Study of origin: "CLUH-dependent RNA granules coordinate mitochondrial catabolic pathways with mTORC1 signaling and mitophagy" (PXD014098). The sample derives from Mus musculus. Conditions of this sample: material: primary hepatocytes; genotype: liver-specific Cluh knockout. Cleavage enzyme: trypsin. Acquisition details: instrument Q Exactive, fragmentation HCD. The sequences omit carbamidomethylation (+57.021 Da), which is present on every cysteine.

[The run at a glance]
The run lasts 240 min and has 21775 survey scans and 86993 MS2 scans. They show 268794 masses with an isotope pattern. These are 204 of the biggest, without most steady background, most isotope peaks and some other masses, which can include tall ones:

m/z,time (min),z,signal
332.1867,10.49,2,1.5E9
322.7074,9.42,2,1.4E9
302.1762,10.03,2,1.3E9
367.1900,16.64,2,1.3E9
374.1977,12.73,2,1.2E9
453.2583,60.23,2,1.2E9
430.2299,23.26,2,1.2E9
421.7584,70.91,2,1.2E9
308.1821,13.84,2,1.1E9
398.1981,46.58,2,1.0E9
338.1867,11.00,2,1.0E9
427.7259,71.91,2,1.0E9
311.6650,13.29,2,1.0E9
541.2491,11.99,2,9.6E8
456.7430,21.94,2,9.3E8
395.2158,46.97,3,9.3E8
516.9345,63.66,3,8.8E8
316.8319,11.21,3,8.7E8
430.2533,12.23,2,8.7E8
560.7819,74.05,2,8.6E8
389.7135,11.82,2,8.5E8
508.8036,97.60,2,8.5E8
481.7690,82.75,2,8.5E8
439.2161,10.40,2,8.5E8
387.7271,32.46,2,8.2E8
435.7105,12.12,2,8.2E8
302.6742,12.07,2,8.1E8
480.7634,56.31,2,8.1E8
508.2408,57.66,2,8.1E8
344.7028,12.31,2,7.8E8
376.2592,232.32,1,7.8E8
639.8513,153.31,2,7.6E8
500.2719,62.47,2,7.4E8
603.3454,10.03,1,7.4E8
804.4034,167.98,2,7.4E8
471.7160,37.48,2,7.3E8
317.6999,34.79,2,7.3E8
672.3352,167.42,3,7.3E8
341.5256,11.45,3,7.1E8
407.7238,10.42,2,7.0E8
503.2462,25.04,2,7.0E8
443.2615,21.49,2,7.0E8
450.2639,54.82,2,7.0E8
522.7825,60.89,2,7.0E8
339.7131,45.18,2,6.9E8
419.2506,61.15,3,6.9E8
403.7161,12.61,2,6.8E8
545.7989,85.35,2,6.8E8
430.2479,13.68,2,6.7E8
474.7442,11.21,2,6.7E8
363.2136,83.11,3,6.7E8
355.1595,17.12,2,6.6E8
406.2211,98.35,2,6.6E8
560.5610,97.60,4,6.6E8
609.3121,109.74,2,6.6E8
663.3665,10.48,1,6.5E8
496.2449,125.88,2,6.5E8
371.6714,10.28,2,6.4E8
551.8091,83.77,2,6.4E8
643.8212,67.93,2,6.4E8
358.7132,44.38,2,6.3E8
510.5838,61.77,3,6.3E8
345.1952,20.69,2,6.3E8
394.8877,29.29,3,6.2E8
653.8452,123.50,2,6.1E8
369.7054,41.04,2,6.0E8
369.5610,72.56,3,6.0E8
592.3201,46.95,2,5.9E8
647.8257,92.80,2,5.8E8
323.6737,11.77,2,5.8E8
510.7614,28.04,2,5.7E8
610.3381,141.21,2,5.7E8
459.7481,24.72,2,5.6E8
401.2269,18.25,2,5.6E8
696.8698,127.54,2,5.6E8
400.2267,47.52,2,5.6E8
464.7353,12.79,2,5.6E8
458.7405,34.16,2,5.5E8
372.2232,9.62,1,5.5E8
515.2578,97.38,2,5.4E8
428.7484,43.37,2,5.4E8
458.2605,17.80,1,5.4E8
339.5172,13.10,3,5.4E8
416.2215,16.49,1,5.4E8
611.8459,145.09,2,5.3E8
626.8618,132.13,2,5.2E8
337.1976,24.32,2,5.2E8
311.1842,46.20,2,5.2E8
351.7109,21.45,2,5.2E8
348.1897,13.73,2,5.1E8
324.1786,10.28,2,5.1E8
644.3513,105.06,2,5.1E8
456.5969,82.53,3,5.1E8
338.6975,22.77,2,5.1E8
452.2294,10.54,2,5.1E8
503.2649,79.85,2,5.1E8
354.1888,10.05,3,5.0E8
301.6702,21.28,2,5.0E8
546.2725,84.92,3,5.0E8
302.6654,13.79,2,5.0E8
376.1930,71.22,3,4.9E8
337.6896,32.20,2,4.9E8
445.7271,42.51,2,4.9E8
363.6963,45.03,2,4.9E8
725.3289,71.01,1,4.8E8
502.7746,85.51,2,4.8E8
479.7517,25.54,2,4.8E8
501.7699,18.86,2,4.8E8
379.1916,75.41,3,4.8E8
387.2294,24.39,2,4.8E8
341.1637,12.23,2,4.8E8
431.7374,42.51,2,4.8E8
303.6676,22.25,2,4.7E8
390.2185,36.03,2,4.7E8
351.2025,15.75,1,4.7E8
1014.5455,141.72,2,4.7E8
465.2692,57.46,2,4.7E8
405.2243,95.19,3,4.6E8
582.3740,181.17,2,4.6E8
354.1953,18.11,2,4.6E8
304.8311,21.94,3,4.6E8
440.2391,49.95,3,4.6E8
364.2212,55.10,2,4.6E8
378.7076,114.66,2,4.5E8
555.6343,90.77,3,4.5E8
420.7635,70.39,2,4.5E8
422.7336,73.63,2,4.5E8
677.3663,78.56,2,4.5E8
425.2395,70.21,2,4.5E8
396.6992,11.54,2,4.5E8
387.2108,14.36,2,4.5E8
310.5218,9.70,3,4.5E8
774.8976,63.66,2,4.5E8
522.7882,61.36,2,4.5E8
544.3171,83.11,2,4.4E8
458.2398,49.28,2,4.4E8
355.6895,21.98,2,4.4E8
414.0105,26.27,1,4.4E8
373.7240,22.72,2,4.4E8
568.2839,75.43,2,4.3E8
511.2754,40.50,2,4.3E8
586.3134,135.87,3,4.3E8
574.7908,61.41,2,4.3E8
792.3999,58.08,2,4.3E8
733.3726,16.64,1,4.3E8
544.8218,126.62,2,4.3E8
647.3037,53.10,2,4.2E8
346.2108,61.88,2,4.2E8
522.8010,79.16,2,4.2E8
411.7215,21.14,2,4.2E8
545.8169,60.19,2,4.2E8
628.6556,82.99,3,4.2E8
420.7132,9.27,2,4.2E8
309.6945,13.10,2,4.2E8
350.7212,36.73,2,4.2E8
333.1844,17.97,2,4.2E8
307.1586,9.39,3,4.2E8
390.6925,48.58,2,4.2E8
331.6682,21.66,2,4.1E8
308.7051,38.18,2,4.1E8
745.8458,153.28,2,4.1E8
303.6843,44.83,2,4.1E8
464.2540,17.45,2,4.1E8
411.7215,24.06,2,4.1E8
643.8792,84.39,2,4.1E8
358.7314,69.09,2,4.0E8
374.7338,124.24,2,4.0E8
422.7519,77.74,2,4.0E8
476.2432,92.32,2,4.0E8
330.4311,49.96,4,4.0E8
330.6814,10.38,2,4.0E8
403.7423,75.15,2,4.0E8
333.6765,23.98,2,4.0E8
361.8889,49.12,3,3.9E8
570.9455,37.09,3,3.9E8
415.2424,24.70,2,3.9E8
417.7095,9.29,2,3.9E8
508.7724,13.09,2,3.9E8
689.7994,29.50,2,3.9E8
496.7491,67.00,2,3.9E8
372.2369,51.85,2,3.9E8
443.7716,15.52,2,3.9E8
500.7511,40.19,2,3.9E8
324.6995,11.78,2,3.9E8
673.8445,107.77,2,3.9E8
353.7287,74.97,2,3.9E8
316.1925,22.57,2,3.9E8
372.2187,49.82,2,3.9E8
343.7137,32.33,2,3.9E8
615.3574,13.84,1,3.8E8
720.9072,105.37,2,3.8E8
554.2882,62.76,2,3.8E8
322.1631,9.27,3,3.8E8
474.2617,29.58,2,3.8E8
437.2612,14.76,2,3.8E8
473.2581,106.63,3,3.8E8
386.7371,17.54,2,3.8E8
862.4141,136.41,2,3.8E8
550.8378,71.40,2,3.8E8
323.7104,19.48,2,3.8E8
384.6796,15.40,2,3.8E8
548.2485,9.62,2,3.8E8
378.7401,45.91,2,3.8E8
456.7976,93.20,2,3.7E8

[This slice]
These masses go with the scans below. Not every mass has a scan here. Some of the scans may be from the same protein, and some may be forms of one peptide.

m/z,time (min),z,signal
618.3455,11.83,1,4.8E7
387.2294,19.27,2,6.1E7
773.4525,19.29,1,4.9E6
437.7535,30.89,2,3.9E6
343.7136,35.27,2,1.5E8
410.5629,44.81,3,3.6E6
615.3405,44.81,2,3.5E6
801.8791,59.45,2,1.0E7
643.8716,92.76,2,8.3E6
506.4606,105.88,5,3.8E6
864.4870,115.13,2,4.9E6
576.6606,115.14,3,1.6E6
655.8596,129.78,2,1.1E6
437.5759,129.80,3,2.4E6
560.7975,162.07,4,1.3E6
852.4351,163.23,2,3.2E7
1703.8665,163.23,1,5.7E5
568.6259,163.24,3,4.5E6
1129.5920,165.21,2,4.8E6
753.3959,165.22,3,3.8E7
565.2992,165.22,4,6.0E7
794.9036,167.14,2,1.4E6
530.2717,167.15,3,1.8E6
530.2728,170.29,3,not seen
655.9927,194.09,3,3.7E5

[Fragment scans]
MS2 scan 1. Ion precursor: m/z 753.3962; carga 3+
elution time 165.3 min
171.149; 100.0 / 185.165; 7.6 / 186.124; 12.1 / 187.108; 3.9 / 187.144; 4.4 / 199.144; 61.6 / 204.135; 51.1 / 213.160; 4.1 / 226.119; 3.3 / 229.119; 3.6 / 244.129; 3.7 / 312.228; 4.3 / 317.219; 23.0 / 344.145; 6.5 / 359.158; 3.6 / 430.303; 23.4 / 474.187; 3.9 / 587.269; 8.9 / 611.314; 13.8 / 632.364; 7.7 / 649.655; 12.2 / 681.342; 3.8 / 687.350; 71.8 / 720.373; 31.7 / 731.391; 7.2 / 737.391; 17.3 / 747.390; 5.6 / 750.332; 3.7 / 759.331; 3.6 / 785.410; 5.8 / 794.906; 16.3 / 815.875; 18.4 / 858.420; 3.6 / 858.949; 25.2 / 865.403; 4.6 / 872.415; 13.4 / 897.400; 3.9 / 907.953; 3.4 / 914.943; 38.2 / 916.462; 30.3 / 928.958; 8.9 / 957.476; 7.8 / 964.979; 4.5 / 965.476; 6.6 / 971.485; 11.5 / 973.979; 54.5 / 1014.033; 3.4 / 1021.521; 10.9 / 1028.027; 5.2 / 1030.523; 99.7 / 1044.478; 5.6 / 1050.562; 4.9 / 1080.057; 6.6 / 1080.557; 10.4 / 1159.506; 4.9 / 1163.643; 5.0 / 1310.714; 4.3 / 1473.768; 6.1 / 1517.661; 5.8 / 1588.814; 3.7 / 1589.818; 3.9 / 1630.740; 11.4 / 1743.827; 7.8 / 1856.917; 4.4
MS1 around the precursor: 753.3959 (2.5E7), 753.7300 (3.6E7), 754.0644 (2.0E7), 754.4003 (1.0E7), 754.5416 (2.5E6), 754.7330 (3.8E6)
Fragment assignments:
- y2 +GK, 204.135
- y3 +L, 317.219
- y4 +I, 430.303
- y6 +SD, 632.364
- y7 +D, 747.390
- y9 +FR, 1050.562
- y10 +L, 1163.643
- y11 +F, 1310.714
- y12 +Y, 1473.768
- y12^2+, 737.391
- y13 +D, 1588.814
- y13^2+, 794.906
- y14^2+ +K, 858.949
- y15^2+ +D, 916.462
- y16^2+ +D, 973.979
- y16^3+, 649.655
- y17^2+ +L, 1030.523
- y17^3+, 687.350
- y18^2+ +V, 1080.057
- y18^3+, 720.373
- b2 +VV, 199.144
- b3 +L, 312.228
- b7, 785.410
- b15^2+, 914.943
- b16^2+ +I, 971.485
- b17^2+ +L, 1028.027
- y2-H2O, 186.124
- y2-NH3, 187.108
- y15-NH3^2+, 907.953
- y16-H2O^2+, 964.979
- y16-NH3^2+, 965.476
- y17-H2O^2+, 1021.521
- a2, 171.149
- VL-CO internal, 185.165
- VL internal, 213.160
- LD internal, 229.119
- DK internal, 244.129
- LDD internal, 344.145
- DDK internal, 359.158
- DDKD internal, 474.187
- y18^2+ isotope, 1080.557
- y13 isotope, 1589.818
Candidate: VVLDDKDYFLFRDSDILGK, confident, 99%
Source protein: 10 kDa heat shock protein, mitochondrial (Hspe1, Q64433)

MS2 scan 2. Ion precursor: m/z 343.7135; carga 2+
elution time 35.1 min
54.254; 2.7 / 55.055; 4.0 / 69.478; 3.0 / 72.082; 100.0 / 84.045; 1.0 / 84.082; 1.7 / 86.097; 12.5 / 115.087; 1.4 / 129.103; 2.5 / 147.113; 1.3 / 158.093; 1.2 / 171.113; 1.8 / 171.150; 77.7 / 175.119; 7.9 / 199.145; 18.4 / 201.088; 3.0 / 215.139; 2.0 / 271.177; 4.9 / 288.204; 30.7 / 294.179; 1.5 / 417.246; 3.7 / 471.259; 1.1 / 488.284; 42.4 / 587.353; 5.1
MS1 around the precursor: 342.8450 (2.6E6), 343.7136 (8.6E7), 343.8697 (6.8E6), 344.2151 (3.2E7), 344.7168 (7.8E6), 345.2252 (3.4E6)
Fragment assignments:
- y1 +K, 147.113
- y5, 488.284
- y6 +V, 587.353
- y6^2+, 294.179
- b2 +VV, 199.145
- y1-H2O, 129.103
- y5-NH3, 471.259
- a2, 171.150
- GI internal, 171.113
- imm(V), 72.082
- imm(K-NH3), 84.082
- imm(L/I), 86.097
Candidate: VVGNGIK, leaning, 80%
Source protein: Glypican-5 (Gpc5, Q8CAL5), if the peptide is right

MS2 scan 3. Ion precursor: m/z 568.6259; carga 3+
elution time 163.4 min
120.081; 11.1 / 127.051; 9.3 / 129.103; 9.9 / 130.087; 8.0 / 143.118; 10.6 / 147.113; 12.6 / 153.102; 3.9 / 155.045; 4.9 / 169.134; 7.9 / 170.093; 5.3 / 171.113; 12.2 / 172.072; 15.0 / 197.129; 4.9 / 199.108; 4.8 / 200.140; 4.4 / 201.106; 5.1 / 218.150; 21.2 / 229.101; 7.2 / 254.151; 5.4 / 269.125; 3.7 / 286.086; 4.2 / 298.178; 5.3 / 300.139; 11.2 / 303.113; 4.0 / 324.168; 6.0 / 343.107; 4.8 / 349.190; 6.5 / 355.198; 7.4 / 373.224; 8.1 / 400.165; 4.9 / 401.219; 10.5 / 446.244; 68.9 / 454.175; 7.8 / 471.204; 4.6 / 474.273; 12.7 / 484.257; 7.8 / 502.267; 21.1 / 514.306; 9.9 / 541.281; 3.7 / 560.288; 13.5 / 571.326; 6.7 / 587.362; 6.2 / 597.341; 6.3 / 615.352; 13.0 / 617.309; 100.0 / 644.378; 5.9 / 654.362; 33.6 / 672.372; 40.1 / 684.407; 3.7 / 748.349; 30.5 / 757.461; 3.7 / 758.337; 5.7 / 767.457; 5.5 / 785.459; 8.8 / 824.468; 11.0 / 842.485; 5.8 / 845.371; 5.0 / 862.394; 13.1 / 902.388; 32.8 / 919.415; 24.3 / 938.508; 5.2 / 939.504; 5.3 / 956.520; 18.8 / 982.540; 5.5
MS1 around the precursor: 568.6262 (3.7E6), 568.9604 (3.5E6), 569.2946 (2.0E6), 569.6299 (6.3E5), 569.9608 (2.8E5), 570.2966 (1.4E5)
Fragment assignments:
- y1 +K, 147.113
- y2 +A, 218.150
- y3 +M, 349.190
- y4 +P, 446.244
- y5 +N, 560.288
- y6 +G, 617.309
- y7 +M, 748.349
- y8 +N, 862.394
- y9 +G, 919.415
- b2 +TP, 199.108
- b3 +V, 298.178
- b4 +G, 355.198
- b5 +F, 502.267
- b6 +I, 615.352
- b7 +G, 672.372
- b8 +L, 785.459
- b9 +G, 842.485
- b10 +N, 956.520
- y1-H2O, 129.103
- y1-NH3, 130.087
- y2-H2O, 200.140
- y8-NH3, 845.371
- y9-NH3, 902.388
- b5-H2O, 484.257
- b6-H2O, 597.341
- b7-H2O, 654.362
- b9-H2O, 824.468
- b10-H2O, 938.508
- b10-NH3, 939.504
- a2, 171.113
- a5, 474.273
- a7, 644.378
- a8, 757.461
- PV-CO internal, 169.134
- GN internal, 172.072
- PV internal, 197.129
- PM-CO internal, 201.106
- PM internal, 229.101
- PVG internal, 254.151
- GNP internal, 269.125
- PMA internal, 300.139
- GNM internal, 303.113
- MGNP internal, 400.165
- PVGF internal, 401.219
- PVGFI internal, 514.306
- PVGFIG internal, 571.326
- imm(F), 120.081
Candidate: TPVGFIGLGNMGNPMAK, confident, 99%
Source protein: 3-hydroxyisobutyrate dehydrogenase, mitochondrial (Hibadh, Q99L13)

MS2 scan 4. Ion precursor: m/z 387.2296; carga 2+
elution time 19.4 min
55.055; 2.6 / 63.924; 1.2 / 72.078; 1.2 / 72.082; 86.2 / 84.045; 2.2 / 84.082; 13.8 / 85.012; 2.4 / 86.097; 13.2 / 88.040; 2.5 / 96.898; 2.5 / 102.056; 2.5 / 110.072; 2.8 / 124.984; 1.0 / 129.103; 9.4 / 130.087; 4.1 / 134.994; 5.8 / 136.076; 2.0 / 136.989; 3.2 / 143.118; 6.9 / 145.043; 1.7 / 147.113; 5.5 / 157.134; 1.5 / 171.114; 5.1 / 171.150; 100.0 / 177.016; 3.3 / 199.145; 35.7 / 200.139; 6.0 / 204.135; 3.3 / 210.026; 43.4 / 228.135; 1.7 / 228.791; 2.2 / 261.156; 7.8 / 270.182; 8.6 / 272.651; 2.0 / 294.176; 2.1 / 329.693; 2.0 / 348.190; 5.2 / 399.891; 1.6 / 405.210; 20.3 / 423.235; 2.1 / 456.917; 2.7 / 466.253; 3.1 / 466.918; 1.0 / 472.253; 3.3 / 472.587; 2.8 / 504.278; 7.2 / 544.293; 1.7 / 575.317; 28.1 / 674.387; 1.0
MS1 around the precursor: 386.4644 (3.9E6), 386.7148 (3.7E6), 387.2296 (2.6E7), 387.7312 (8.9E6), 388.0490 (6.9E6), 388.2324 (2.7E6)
Fragment assignments:
- y1 +K, 147.113
- y2 +G, 204.135
- y3 +G, 261.156
- y4 +S, 348.190
- y5 +G, 405.210
- y6 +V, 504.278
- y7 +A, 575.317
- y8 +V, 674.387
- b2 +VV, 199.145
- b3 +A, 270.182
- y1-H2O, 129.103
- y1-NH3, 130.087
- a2, 171.150
- VA-CO internal, 143.118
- VA internal, 171.114
- AVG internal, 228.135
- imm(V), 72.082
- imm(K-NH3), 84.082
Candidate: VVAVGSGGK, confident, 99%
Source protein: 10 kDa heat shock protein, mitochondrial (Hspe1, Q64433)

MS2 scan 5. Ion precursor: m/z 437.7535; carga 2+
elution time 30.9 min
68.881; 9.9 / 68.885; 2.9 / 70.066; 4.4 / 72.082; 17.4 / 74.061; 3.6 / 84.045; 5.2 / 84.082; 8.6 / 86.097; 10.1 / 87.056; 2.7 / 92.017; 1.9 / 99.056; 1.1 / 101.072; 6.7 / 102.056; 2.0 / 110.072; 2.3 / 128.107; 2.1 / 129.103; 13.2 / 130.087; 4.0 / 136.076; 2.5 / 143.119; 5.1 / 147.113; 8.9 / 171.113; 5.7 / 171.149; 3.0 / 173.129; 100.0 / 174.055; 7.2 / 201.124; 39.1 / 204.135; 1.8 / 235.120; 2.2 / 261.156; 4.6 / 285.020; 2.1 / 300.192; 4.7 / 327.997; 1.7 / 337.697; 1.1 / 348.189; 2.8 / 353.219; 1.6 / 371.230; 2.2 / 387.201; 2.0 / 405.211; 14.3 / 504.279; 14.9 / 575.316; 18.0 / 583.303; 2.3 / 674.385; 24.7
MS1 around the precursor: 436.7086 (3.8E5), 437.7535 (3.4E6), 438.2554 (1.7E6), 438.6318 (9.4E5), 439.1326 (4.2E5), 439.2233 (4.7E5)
Relative to scan 4, this peptide measures about 101.05 Da heavier. Shared peaks include scan 4's y1, y2, y3, y4, y5, y6, y7 and y8. Shifted by that mass: scan 4's b2 to 300.192 (b3 here), b3 to 371.230 (b4 here).
Fragment assignments:
- y1 +K, 147.113
- y2 +G, 204.135
- y3 +G, 261.156
- y4 +S, 348.189
- y5 +G, 405.211
- y6 +V, 504.279
- y7 +A, 575.316
- y8 +V, 674.385
- y8^2+, 337.697
- b2 +TV, 201.124
- b3 +V, 300.192
- b4 +A, 371.230
- y1-H2O, 129.103
- y1-NH3, 130.087
- y5-H2O, 387.201
- b4-H2O, 353.219
- a1, 74.061
- a2, 173.129
- VA-CO internal, 143.119
- VA internal, 171.113
- imm(V), 72.082
- imm(K-NH3), 84.082
Candidate: TVVAVGSGGK, confident, 99%
Source protein: 10 kDa heat shock protein, mitochondrial (Hspe1, Q64433)

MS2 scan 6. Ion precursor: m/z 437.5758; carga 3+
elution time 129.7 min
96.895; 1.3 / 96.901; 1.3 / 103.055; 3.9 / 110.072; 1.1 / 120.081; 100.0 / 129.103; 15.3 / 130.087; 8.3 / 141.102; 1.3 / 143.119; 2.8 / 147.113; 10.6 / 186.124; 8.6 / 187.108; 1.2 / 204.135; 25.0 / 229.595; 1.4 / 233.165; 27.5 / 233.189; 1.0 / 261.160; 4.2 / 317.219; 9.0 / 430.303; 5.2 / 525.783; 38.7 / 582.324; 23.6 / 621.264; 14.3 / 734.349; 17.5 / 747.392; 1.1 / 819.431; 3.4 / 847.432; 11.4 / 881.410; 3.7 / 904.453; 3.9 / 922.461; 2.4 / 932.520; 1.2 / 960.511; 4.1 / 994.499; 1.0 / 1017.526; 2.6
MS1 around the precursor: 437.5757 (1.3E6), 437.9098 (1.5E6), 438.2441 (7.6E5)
Against scan 1, the neutral mass is about 947.46 Da lighter. The peaks in common include that scan's y2, y3, y4 and y7.
Fragment assignments:
- y1 +K, 147.113
- y2 +G, 204.135
- y3 +L, 317.219
- y4 +I, 430.303
- y7 +DSD, 747.392
- y9^2+ +FR, 525.783
- y10^2+ +L, 582.324
- b2 +FL, 261.160
- b7, 881.410
- b8 +I, 994.499
- y1-H2O, 129.103
- y1-NH3, 130.087
- y2-H2O, 186.124
- y2-NH3, 187.108
- a2, 233.165
- imm(F), 120.081
Candidate: FLFRDSDILGK, confident, 99%
Source protein: 10 kDa heat shock protein, mitochondrial (Hspe1, Q64433)

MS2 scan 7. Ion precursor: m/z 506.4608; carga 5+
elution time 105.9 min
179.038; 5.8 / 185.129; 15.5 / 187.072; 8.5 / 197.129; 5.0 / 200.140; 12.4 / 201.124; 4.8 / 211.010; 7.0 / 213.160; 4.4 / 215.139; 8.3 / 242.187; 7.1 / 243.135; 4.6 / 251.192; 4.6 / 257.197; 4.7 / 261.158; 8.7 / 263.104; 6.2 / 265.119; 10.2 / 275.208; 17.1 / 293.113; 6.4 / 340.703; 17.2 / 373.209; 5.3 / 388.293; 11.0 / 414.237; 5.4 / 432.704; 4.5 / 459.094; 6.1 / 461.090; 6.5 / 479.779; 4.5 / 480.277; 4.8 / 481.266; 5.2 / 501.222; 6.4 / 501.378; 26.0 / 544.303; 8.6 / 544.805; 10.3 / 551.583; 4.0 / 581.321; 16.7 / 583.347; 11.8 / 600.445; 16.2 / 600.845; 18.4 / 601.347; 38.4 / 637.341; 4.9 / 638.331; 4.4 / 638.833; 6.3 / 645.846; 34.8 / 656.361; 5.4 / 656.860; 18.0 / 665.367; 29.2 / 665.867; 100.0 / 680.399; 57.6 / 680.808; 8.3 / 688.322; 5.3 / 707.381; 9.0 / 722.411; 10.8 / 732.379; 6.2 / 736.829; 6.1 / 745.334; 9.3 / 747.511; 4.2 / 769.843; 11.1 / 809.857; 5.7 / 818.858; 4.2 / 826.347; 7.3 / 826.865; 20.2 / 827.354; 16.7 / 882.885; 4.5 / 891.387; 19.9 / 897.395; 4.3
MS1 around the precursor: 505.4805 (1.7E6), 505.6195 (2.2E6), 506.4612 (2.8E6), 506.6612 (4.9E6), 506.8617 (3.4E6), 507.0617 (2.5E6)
Fragment assignments: none made
Candidate: no peptide assigned

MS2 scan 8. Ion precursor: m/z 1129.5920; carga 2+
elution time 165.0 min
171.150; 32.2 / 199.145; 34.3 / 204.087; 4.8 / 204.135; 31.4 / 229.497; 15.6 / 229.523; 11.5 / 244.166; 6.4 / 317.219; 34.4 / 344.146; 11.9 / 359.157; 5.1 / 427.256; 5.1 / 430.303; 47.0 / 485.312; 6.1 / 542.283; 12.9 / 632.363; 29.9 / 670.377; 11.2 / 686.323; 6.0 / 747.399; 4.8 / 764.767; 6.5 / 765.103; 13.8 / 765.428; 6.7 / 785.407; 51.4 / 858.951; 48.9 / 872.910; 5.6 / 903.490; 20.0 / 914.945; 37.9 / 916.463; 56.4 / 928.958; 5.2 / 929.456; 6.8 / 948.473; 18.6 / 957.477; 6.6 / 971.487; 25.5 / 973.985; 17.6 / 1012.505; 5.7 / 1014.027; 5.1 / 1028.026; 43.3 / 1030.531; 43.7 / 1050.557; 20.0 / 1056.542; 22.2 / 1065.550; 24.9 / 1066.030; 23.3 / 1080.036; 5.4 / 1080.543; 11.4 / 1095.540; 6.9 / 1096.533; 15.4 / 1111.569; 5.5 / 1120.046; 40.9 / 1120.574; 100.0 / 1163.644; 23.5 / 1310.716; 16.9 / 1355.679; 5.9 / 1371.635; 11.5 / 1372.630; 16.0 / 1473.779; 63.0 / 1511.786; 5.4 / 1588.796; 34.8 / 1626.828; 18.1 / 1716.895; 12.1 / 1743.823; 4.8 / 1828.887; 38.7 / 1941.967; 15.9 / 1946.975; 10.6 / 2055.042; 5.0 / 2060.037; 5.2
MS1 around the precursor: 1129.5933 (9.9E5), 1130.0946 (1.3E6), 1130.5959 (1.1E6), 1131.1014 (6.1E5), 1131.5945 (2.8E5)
The same neutral mass as scan 1, at another charge and at about the same time. The peaks in common include that scan's y10, y11, y12, y13, y14^2+, y15^2+, y16^2+ and y17^2+.
Fragment assignments:
- y2 +GK, 204.135
- y3 +L, 317.219
- y4 +I, 430.303
- y6 +SD, 632.363
- y7 +D, 747.399
- y8 +R, 903.490
- y9 +F, 1050.557
- y10 +L, 1163.644
- y11 +F, 1310.716
- y12 +Y, 1473.779
- y13 +D, 1588.796
- y14 +K, 1716.895
- y14^2+, 858.951
- y15^2+ +D, 916.463
- y16 +D, 1946.975
- y16^2+, 973.985
- y17 +L, 2060.037
- y17^2+, 1030.531
- b2 +VV, 199.145
- b4 +LD, 427.256
- b5 +D, 542.283
- b6 +K, 670.377
- b7 +D, 785.407
- b8 +Y, 948.473
- b9 +F, 1095.540
- b11 +LF, 1355.679
- b12 +R, 1511.786
- b13 +D, 1626.828
- b15 +SD, 1828.887
- b15^2+, 914.945
- b16 +I, 1941.967
- b16^2+, 971.487
- b17 +L, 2055.042
- b17^2+, 1028.026
- b18^2+ +G, 1056.542
- a2, 171.150
- parent-H2O^2+, 1120.574
- LDD internal, 344.146
- DDK internal, 359.157
Candidate: VVLDDKDYFLFRDSDILGK, confident, 99%
Source protein: 10 kDa heat shock protein, mitochondrial (Hspe1, Q64433)

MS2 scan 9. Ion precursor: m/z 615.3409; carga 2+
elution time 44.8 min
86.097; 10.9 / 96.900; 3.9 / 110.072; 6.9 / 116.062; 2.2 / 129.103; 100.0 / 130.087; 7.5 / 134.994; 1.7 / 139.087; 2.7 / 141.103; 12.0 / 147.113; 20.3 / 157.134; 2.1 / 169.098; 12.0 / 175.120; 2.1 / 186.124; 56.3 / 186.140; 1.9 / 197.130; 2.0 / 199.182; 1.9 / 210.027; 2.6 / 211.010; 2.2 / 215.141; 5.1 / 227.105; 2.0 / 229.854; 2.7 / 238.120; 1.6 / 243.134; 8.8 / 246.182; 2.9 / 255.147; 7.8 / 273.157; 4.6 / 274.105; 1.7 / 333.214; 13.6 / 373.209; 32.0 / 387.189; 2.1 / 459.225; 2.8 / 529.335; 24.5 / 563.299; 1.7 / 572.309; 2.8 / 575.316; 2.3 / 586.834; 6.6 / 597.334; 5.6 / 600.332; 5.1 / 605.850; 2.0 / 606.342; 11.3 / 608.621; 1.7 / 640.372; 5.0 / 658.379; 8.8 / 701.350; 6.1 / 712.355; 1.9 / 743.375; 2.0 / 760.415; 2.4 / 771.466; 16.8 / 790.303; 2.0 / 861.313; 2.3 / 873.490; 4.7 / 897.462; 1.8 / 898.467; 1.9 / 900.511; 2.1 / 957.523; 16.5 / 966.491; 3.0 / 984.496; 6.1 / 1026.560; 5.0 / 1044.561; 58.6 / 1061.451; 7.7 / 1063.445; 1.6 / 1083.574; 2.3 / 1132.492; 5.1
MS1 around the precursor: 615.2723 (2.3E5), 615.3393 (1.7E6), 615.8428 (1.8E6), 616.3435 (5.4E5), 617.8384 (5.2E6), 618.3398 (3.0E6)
Fragment assignments:
- y1 +K, 147.113
- y2 +V, 246.182
- y3 +S, 333.214
- y5 +PV, 529.335
- y6 +E, 658.379
- y7 +I, 771.466
- y8 +E, 900.511
- y9 +G, 957.523
- y10 +S, 1044.561
- y11^2+ +K, 586.834
- b2 +GK, 186.124
- b3 +S, 273.157
- b5 +GE, 459.225
- b6 +I, 572.309
- b7 +E, 701.350
- b9 +PV, 897.462
- b10 +S, 984.496
- b11 +V, 1083.574
- y1-H2O, 129.103
- y1-NH3, 130.087
- y6-H2O, 640.372
- y10-H2O, 1026.560
- b2-NH3, 169.098
- b3-H2O, 255.147
- b10-H2O, 966.491
- parent-H2O^2+, 606.342
- PV internal, 197.130
- EI-CO internal, 215.141
- EP internal, 227.105
- EI internal, 243.134
- SGE internal, 274.105
- SGEI internal, 387.189
- imm(L/I), 86.097
- b9 isotope, 898.467
Candidate: GKSGEIEPVSVK, confident, 99%
Source protein: 10 kDa heat shock protein, mitochondrial (Hspe1, Q64433)

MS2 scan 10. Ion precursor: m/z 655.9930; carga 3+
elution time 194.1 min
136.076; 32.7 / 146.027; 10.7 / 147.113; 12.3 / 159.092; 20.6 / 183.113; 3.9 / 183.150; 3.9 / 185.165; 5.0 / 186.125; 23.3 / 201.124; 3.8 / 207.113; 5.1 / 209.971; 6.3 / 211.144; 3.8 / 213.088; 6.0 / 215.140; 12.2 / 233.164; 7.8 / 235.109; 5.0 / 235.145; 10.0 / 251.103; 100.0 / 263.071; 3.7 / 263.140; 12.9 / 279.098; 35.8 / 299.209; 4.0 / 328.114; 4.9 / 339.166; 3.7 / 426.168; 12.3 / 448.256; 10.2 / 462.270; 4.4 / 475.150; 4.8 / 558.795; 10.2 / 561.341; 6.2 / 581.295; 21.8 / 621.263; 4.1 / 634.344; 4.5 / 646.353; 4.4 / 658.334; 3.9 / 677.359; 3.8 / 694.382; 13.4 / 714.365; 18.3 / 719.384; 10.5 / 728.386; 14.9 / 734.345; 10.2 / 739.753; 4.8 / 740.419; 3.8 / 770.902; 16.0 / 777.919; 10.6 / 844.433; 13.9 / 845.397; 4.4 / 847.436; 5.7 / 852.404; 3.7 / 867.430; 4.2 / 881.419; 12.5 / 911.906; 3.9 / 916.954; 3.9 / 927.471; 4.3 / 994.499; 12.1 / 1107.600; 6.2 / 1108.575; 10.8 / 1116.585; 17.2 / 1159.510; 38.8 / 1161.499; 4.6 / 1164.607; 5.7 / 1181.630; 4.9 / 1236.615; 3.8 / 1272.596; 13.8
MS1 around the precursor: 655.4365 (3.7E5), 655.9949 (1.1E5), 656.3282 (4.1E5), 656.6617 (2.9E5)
Fragment assignments:
- y5, 581.295
- y6 +L, 694.382
- y12^2+, 714.365
- y13^2+ +L, 770.902
- y14^2+ +F, 844.433
- b2 +DY, 279.098
- b3 +F, 426.168
- b9, 1159.510
- b10 +I, 1272.596
- b14^2+, 867.430
- b15^2+ +V, 916.954
- y6-NH3, 677.359
- a2, 251.103
- GK internal, 186.125
- YV-CO internal, 235.145
- YV internal, 263.140
- LGK internal, 299.209
- GKYV internal, 448.256
- LGKY internal, 462.270
- imm(Y), 136.076
Candidate: DYFLFRDSDILGKYVD, confident, 99%
Source protein: 10 kDa heat shock protein, mitochondrial (Hspe1, Q64433)

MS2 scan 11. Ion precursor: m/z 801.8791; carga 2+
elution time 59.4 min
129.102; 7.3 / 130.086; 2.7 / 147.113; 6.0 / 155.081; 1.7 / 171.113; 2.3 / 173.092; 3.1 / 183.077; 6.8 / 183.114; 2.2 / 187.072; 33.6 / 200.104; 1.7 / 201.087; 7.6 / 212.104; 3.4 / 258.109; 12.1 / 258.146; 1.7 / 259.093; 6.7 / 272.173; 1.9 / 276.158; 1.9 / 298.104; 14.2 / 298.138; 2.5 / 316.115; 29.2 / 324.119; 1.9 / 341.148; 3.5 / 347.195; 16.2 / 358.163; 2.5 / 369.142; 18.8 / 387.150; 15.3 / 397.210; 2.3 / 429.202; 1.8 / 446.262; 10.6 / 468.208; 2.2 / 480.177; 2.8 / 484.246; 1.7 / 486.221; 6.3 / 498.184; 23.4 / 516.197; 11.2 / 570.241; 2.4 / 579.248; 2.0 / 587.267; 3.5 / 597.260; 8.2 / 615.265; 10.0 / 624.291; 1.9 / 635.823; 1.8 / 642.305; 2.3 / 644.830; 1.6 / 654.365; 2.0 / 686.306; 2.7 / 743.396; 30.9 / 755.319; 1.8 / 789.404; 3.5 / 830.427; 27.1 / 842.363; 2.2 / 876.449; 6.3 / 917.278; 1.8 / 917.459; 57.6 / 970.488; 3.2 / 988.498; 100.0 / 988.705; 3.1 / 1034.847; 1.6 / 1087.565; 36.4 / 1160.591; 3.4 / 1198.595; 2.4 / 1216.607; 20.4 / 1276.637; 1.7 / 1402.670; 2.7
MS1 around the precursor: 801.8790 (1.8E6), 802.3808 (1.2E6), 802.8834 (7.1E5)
Fragment assignments:
- y1 +K, 147.113
- y2 +E, 276.158
- y3 +A, 347.195
- y4 +V, 446.262
- y7 +PAE, 743.396
- y8 +S, 830.427
- y9 +S, 917.459
- y10 +A, 988.498
- y11 +V, 1087.565
- y12 +Q(+0.98), 1216.607
- y14 +GE, 1402.670
- b2 +EA, 201.087
- b3 +G, 258.109
- b4 +E, 387.150
- b5 +Q(+0.98), 516.197
- b6 +V, 615.265
- b7 +A, 686.306
- y1-H2O, 129.102
- y1-NH3, 130.086
- y2-H2O, 258.146
- y10-H2O, 970.488
- y12-H2O, 1198.595
- b2-H2O, 183.077
- b4-H2O, 369.142
- b5-H2O, 498.184
- b8-H2O, 755.319
- b9-H2O, 842.363
- a2, 173.092
- a6, 587.267
- VA internal, 171.113
- GE internal, 187.072
- EQ(+0.98) internal, 259.093
- GEQ(+0.98)-H2O internal, 298.104
- PAE internal, 298.138
- GEQ(+0.98) internal, 316.115
- EQ(+0.98)V internal, 358.163
- PAEV internal, 397.210
- EQ(+0.98)VA internal, 429.202
Candidate: EAGEQ(+0.98)VASSPAEVAEK, confident, 99%
Source protein: 3-hydroxyisobutyrate dehydrogenase, mitochondrial (Hibadh, Q99L13)

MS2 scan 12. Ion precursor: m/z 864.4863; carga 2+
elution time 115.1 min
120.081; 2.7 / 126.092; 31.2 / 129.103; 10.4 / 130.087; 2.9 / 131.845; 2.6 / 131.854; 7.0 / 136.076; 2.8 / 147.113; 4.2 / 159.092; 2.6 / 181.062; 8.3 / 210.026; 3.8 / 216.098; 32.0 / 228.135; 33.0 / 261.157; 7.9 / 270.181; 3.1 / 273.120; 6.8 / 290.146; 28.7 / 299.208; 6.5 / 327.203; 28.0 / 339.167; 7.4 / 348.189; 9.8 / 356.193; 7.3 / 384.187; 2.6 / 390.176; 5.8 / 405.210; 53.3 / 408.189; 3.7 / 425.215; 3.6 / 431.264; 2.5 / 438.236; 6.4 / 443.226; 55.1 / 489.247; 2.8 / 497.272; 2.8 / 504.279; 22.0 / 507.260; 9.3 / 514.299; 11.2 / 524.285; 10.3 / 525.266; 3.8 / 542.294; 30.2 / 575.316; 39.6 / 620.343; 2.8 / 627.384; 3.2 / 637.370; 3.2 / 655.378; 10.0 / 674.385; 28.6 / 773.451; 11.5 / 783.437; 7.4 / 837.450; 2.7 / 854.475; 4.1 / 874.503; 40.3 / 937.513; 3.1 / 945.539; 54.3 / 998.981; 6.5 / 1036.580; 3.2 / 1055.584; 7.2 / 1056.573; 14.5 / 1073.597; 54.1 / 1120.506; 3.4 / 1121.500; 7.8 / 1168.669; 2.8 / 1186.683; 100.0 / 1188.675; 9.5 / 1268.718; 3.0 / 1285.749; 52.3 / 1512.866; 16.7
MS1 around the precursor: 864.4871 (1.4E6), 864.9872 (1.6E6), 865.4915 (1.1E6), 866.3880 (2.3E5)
Compared with scan 5, the neutral mass is about 853.47 Da heavier. Shared peaks include scan 5's y1, y3, y4, y5, y6, y7 and y8.
Fragment assignments:
- y1 +K, 147.113
- y3 +GG, 261.157
- y4 +S, 348.189
- y5 +G, 405.210
- y6 +V, 504.279
- y7 +A, 575.316
- y8 +V, 674.385
- y9 +V, 773.451
- y10 +T, 874.503
- y11 +A, 945.539
- y12 +Q, 1073.597
- y13 +L, 1186.683
- y14 +V, 1285.749
- y16 +GK(+42.01), 1512.866
- b2 +SQ, 216.098
- b3 +G, 273.120
- b4 +K(+42.01), 443.226
- b5 +V, 542.294
- b6 +L, 655.378
- b7 +Q, 783.437
- b8 +A, 854.475
- y1-H2O, 129.103
- y1-NH3, 130.087
- y12-H2O, 1055.584
- y12-NH3, 1056.573
- y13-H2O, 1168.669
- y14-NH3, 1268.718
- b4-H2O, 425.215
- b5-H2O, 524.285
- b5-NH3, 525.266
- b6-H2O, 637.370
- b8-NH3, 837.450
- b9-H2O, 937.513
- b10-H2O, 1036.580
- a5, 514.299
- a6, 627.384
- GK(+42.01) internal, 228.135
- K(+42.01)V internal, 270.181
- GK(+42.01)V internal, 327.203
- QGK(+42.01) internal, 356.193
- imm(K(ac)-NH3), 126.092
Candidate: SQGK(+42.01)VLQATVVAVGSGGK, fairly confident, 90%
Source protein: 10 kDa heat shock protein, mitochondrial (Hspe1, Q64433)

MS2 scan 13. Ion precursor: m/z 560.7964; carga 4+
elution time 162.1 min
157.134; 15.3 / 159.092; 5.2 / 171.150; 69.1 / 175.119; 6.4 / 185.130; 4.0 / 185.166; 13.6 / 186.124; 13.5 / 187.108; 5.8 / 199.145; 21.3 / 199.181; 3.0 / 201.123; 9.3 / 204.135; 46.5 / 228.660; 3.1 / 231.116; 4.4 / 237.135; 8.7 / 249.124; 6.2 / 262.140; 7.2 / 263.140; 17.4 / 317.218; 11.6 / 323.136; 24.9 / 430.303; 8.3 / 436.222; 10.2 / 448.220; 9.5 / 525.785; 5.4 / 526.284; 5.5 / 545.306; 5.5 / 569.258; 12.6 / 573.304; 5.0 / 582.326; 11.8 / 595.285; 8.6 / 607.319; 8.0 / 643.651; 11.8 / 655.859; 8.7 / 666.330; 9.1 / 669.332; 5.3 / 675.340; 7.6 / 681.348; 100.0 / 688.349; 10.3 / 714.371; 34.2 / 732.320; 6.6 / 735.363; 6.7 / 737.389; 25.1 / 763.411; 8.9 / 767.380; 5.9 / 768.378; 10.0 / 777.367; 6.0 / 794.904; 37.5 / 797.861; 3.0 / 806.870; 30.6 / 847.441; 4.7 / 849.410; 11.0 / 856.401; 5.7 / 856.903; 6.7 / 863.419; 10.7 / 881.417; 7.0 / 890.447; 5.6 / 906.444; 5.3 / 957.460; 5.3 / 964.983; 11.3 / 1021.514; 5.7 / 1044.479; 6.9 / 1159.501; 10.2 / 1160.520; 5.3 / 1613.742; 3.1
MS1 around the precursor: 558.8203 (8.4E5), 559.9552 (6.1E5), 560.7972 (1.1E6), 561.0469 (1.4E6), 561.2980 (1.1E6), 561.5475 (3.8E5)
Fragment assignments:
- y2 +GK, 204.135
- y3 +L, 317.218
- y4 +I, 430.303
- y9^2+, 525.785
- y10^2+ +L, 582.326
- y11^2+ +F, 655.859
- y12^2+ +Y, 737.389
- y13^2+ +D, 794.904
- y16^2+ +D(-18.01)DK, 964.983
- y16^3+, 643.651
- y17^2+ +L, 1021.514
- y17^3+, 681.348
- y18^3+ +V, 714.371
- b2 +VV, 199.145
- y2-H2O, 186.124
- y2-NH3, 187.108
- a2, 171.150
- y9^2+ isotope, 526.284
Candidate: VVLD(-18.01)DKDYFLFRDSDILGK, tentative, 45%; else VVLDD(-18.01)KDYFLFRDSDILGK, tentative, 40%
Too few site-determining ions to place the modification firmly.
Source protein: 10 kDa heat shock protein, mitochondrial (Hspe1, Q64433)

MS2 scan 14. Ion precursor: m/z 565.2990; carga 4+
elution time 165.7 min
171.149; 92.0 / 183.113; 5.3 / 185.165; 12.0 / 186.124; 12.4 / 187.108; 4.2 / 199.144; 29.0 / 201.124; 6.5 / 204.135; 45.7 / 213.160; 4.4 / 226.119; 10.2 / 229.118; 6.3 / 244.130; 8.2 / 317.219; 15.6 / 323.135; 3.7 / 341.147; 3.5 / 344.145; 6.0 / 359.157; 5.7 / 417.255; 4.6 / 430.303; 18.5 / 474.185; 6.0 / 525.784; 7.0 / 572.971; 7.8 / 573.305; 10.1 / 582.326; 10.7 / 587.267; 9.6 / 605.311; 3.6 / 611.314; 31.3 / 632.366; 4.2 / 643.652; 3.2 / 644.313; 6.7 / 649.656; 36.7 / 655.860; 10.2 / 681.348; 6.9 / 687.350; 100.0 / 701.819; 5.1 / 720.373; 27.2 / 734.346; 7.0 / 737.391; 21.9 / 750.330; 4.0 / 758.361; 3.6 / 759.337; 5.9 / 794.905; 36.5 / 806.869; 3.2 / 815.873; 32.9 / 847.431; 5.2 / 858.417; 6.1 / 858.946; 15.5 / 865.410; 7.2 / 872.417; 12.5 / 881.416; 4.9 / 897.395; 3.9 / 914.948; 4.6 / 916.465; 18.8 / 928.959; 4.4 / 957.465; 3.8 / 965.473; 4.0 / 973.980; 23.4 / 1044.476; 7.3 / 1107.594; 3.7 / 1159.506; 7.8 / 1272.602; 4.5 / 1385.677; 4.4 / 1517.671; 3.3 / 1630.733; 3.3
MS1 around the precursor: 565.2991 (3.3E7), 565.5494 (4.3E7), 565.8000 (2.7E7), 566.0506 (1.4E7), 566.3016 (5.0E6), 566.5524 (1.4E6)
The same neutral mass as scan 1, in a different charge state and at about the same time. The peaks in common include that scan's y12^2+, y13^2+, y14^2+, y15^2+, y16^2+, y16^3+, y17^3+ and y18^3+.
Fragment assignments:
- y2 +GK, 204.135
- y3 +L, 317.219
- y4 +I, 430.303
- y6 +SD, 632.366
- y9^2+ +FRD, 525.784
- y10^2+ +L, 582.326
- y11^2+ +F, 655.860
- y12^2+ +Y, 737.391
- y13^2+ +D, 794.905
- y14^2+ +K, 858.946
- y14^3+, 572.971
- y15^2+ +D, 916.465
- y15^3+, 611.314
- y16^2+ +D, 973.980
- y16^3+, 649.656
- y17^3+ +L, 687.350
- y18^3+ +V, 720.373
- b2 +VV, 199.144
- b15^2+, 914.948
- y2-H2O, 186.124
- y2-NH3, 187.108
- y16-NH3^2+, 965.473
- a2, 171.149
- VL-CO internal, 185.165
- LD-CO internal, 201.124
- VL internal, 213.160
- LD internal, 229.118
- DK internal, 244.130
- LDD internal, 344.145
- DDK internal, 359.157
- DDKD internal, 474.185
- y14^3+ isotope, 573.305
Candidate: VVLDDKDYFLFRDSDILGK, confident, 99%
Source protein: 10 kDa heat shock protein, mitochondrial (Hspe1, Q64433)

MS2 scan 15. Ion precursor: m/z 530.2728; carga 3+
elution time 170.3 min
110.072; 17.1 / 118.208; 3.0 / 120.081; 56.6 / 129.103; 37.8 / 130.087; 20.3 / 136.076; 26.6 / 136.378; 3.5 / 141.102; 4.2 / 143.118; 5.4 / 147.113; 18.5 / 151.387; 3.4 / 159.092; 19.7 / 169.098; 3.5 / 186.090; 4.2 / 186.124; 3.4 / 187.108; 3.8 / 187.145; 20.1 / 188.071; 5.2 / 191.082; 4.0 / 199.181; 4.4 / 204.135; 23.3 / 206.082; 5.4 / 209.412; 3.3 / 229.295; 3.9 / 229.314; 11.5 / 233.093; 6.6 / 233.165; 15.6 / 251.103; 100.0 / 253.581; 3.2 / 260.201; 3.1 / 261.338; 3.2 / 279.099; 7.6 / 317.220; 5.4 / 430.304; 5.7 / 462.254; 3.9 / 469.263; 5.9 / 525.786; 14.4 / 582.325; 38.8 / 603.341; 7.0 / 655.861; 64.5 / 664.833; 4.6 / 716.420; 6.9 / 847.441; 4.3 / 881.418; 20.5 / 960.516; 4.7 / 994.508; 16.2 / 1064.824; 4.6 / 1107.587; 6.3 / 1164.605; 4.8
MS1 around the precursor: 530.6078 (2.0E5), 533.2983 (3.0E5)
Compared with scan 6, this peptide measures about 278.09 Da heavier. Recurring here: that scan's y1, y2, y3, y4, y9^2+ and y10^2+.
Fragment assignments:
- y1 +K, 147.113
- y2 +G, 204.135
- y3 +L, 317.220
- y4 +I, 430.304
- y9^2+, 525.786
- y10^2+ +L, 582.325
- y11^2+ +F, 655.861
- b2 +DY, 279.099
- y1-H2O, 129.103
- y1-NH3, 130.087
- y2-H2O, 186.124
- y2-NH3, 187.108
- a2, 251.103
- imm(F), 120.081
- imm(Y), 136.076
Candidate: DYFLFRDSDILGK, confident, 99%
Source protein: 10 kDa heat shock protein, mitochondrial (Hspe1, Q64433)

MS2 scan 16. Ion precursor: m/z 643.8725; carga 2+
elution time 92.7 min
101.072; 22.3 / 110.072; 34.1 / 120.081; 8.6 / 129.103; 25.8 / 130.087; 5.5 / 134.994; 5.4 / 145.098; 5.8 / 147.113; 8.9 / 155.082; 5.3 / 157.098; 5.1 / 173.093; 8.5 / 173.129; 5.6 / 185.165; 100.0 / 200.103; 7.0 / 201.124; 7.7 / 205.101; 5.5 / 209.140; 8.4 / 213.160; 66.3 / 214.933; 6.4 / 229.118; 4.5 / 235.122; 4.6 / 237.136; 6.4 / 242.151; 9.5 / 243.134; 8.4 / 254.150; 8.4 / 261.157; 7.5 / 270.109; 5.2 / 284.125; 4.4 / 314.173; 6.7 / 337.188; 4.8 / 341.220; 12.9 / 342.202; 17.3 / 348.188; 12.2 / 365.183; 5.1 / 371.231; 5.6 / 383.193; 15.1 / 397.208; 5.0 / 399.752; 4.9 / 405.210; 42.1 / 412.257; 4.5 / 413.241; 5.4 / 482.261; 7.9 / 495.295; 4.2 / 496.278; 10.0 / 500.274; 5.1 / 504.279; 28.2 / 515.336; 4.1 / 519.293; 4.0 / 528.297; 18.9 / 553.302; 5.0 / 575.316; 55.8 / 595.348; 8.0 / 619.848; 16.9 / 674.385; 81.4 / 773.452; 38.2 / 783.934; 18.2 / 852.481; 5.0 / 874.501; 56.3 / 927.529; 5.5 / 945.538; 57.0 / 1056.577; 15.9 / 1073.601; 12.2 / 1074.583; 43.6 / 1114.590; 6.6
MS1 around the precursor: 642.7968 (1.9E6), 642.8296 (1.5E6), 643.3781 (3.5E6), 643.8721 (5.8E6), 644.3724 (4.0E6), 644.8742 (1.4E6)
Relative to scan 5, the neutral mass is about 412.24 Da heavier. The peaks in common include that scan's y1, y3, y4, y5, y6, y7 and y8.
Fragment assignments:
- y1 +K, 147.113
- y3 +GG, 261.157
- y4 +S, 348.188
- y5 +G, 405.210
- y6 +V, 504.279
- y7 +A, 575.316
- y8 +V, 674.385
- y9 +V, 773.452
- y10 +T, 874.501
- y11 +A, 945.538
- y12 +Q(+0.98), 1074.583
- b2 +VL, 213.160
- b3 +Q(+0.98), 342.202
- b4 +A, 413.241
- y1-H2O, 129.103
- y1-NH3, 130.087
- y11-H2O, 927.529
- y12-H2O, 1056.577
- b5-H2O, 496.278
- b6-H2O, 595.348
- a2, 185.165
- AT-CO internal, 145.098
- AT-H2O internal, 155.082
- VG internal, 157.098
- AT internal, 173.093
- TV-CO internal, 173.129
- TV internal, 201.124
- LQ(+0.98) internal, 243.134
- LQ(+0.98)A internal, 314.173
- ATVV internal, 371.231
Candidate: VLQ(+0.98)ATVVAVGSGGK, fairly confident, 90%; else VLQATVVAVGSGGK selected as M+1, doubtful, 5%
Either deamidation, or the instrument picked a heavier isotope.
Source protein: 10 kDa heat shock protein, mitochondrial (Hspe1, Q64433)

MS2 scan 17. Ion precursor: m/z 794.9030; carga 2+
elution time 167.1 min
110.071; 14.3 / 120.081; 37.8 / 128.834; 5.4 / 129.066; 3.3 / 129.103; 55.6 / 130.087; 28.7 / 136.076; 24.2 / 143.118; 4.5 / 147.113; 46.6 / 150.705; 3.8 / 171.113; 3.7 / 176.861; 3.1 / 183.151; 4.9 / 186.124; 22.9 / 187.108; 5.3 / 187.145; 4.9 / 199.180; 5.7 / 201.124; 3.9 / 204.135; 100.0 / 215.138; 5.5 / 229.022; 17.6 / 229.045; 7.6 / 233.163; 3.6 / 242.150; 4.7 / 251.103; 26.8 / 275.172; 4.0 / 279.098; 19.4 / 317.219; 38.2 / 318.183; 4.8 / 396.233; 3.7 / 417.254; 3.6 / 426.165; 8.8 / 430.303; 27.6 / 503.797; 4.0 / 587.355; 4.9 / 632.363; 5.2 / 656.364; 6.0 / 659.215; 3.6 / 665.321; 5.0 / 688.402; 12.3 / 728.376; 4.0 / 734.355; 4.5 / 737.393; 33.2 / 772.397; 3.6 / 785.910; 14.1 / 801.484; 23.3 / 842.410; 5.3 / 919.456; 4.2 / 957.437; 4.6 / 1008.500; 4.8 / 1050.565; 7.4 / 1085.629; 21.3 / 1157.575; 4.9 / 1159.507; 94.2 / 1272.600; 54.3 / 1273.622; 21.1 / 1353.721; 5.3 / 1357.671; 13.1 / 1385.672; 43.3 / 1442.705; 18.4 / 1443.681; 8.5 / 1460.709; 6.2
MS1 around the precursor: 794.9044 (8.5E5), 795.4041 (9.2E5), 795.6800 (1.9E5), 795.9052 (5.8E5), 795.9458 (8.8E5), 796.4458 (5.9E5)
The same neutral mass as scan 15, in a different charge state, but 3 min earlier. Shared peaks include that scan's b2, y1, y2, y3 and y4.
Fragment assignments:
- y1 +K, 147.113
- y2 +G, 204.135
- y3 +L, 317.219
- y4 +I, 430.303
- y6 +SD, 632.363
- y9 +FRD, 1050.565
- y12^2+ +YFL, 737.393
- b2 +DY, 279.098
- b3 +F, 426.165
- b9, 1159.507
- b10 +I, 1272.600
- b11 +L, 1385.672
- b12 +G, 1442.705
- y1-H2O, 129.103
- y1-NH3, 130.087
- y2-H2O, 186.124
- y2-NH3, 187.108
- a2, 251.103
- LG-CO internal, 143.118
- LG internal, 171.113
- imm(F), 120.081
- imm(Y), 136.076
Candidate: DYFLFRDSDILGK, confident, 98%
Source protein: 10 kDa heat shock protein, mitochondrial (Hspe1, Q64433)

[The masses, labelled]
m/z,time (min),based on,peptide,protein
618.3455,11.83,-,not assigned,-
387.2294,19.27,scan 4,VVAVGSGGK,Hspe1
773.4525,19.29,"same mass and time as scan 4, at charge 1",VVAVGSGGK,Hspe1
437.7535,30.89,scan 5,TVVAVGSGGK,Hspe1
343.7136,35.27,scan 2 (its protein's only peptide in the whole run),VVGNGIK (uncertain),"Gpc5, if the peptide is right (rests on one peptide)"
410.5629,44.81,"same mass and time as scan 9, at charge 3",GKSGEIEPVSVK,Hspe1
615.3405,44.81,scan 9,GKSGEIEPVSVK,Hspe1
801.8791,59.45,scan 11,EAGEQ(+0.98)VASSPAEVAEK,Hibadh
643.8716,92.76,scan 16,VLQ(+0.98)ATVVAVGSGGK,Hspe1
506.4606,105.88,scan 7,not assigned,-
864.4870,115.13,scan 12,SQGK(+42.01)VLQATVVAVGSGGK,Hspe1
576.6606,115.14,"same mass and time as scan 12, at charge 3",SQGK(+42.01)VLQATVVAVGSGGK,Hspe1
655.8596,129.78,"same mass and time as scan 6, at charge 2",FLFRDSDILGK,Hspe1
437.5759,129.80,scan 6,FLFRDSDILGK,Hspe1
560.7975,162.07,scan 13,VVLD(-18.01)DKDYFLFRDSDILGK (site uncertain),Hspe1
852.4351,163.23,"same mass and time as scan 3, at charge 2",TPVGFIGLGNMGNPMAK,Hibadh
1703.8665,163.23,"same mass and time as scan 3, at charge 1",TPVGFIGLGNMGNPMAK,Hibadh
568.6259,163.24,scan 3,TPVGFIGLGNMGNPMAK,Hibadh
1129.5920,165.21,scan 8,VVLDDKDYFLFRDSDILGK,Hspe1
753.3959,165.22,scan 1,VVLDDKDYFLFRDSDILGK,Hspe1
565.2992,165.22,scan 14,VVLDDKDYFLFRDSDILGK,Hspe1
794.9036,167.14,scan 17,DYFLFRDSDILGK,Hspe1
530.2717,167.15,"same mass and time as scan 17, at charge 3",DYFLFRDSDILGK,Hspe1
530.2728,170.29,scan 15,DYFLFRDSDILGK,Hspe1
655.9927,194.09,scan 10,DYFLFRDSDILGKYVD,Hspe1

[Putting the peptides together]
- Scans 1, 4, 5, 6, 8, 9, 10, 12, 13, 14, 15, 16 and 17: 9 peptides of 10 kDa heat shock protein, mitochondrial (Hspe1, Q64433). These scans cover residues 37-66 and 81-102 of its 102 residues.
- Scans 3 and 11: 2 peptides of 3-hydroxyisobutyrate dehydrogenase, mitochondrial (Hibadh, Q99L13). These scans cover residues 39-55 and 79-94 of its 335 residues.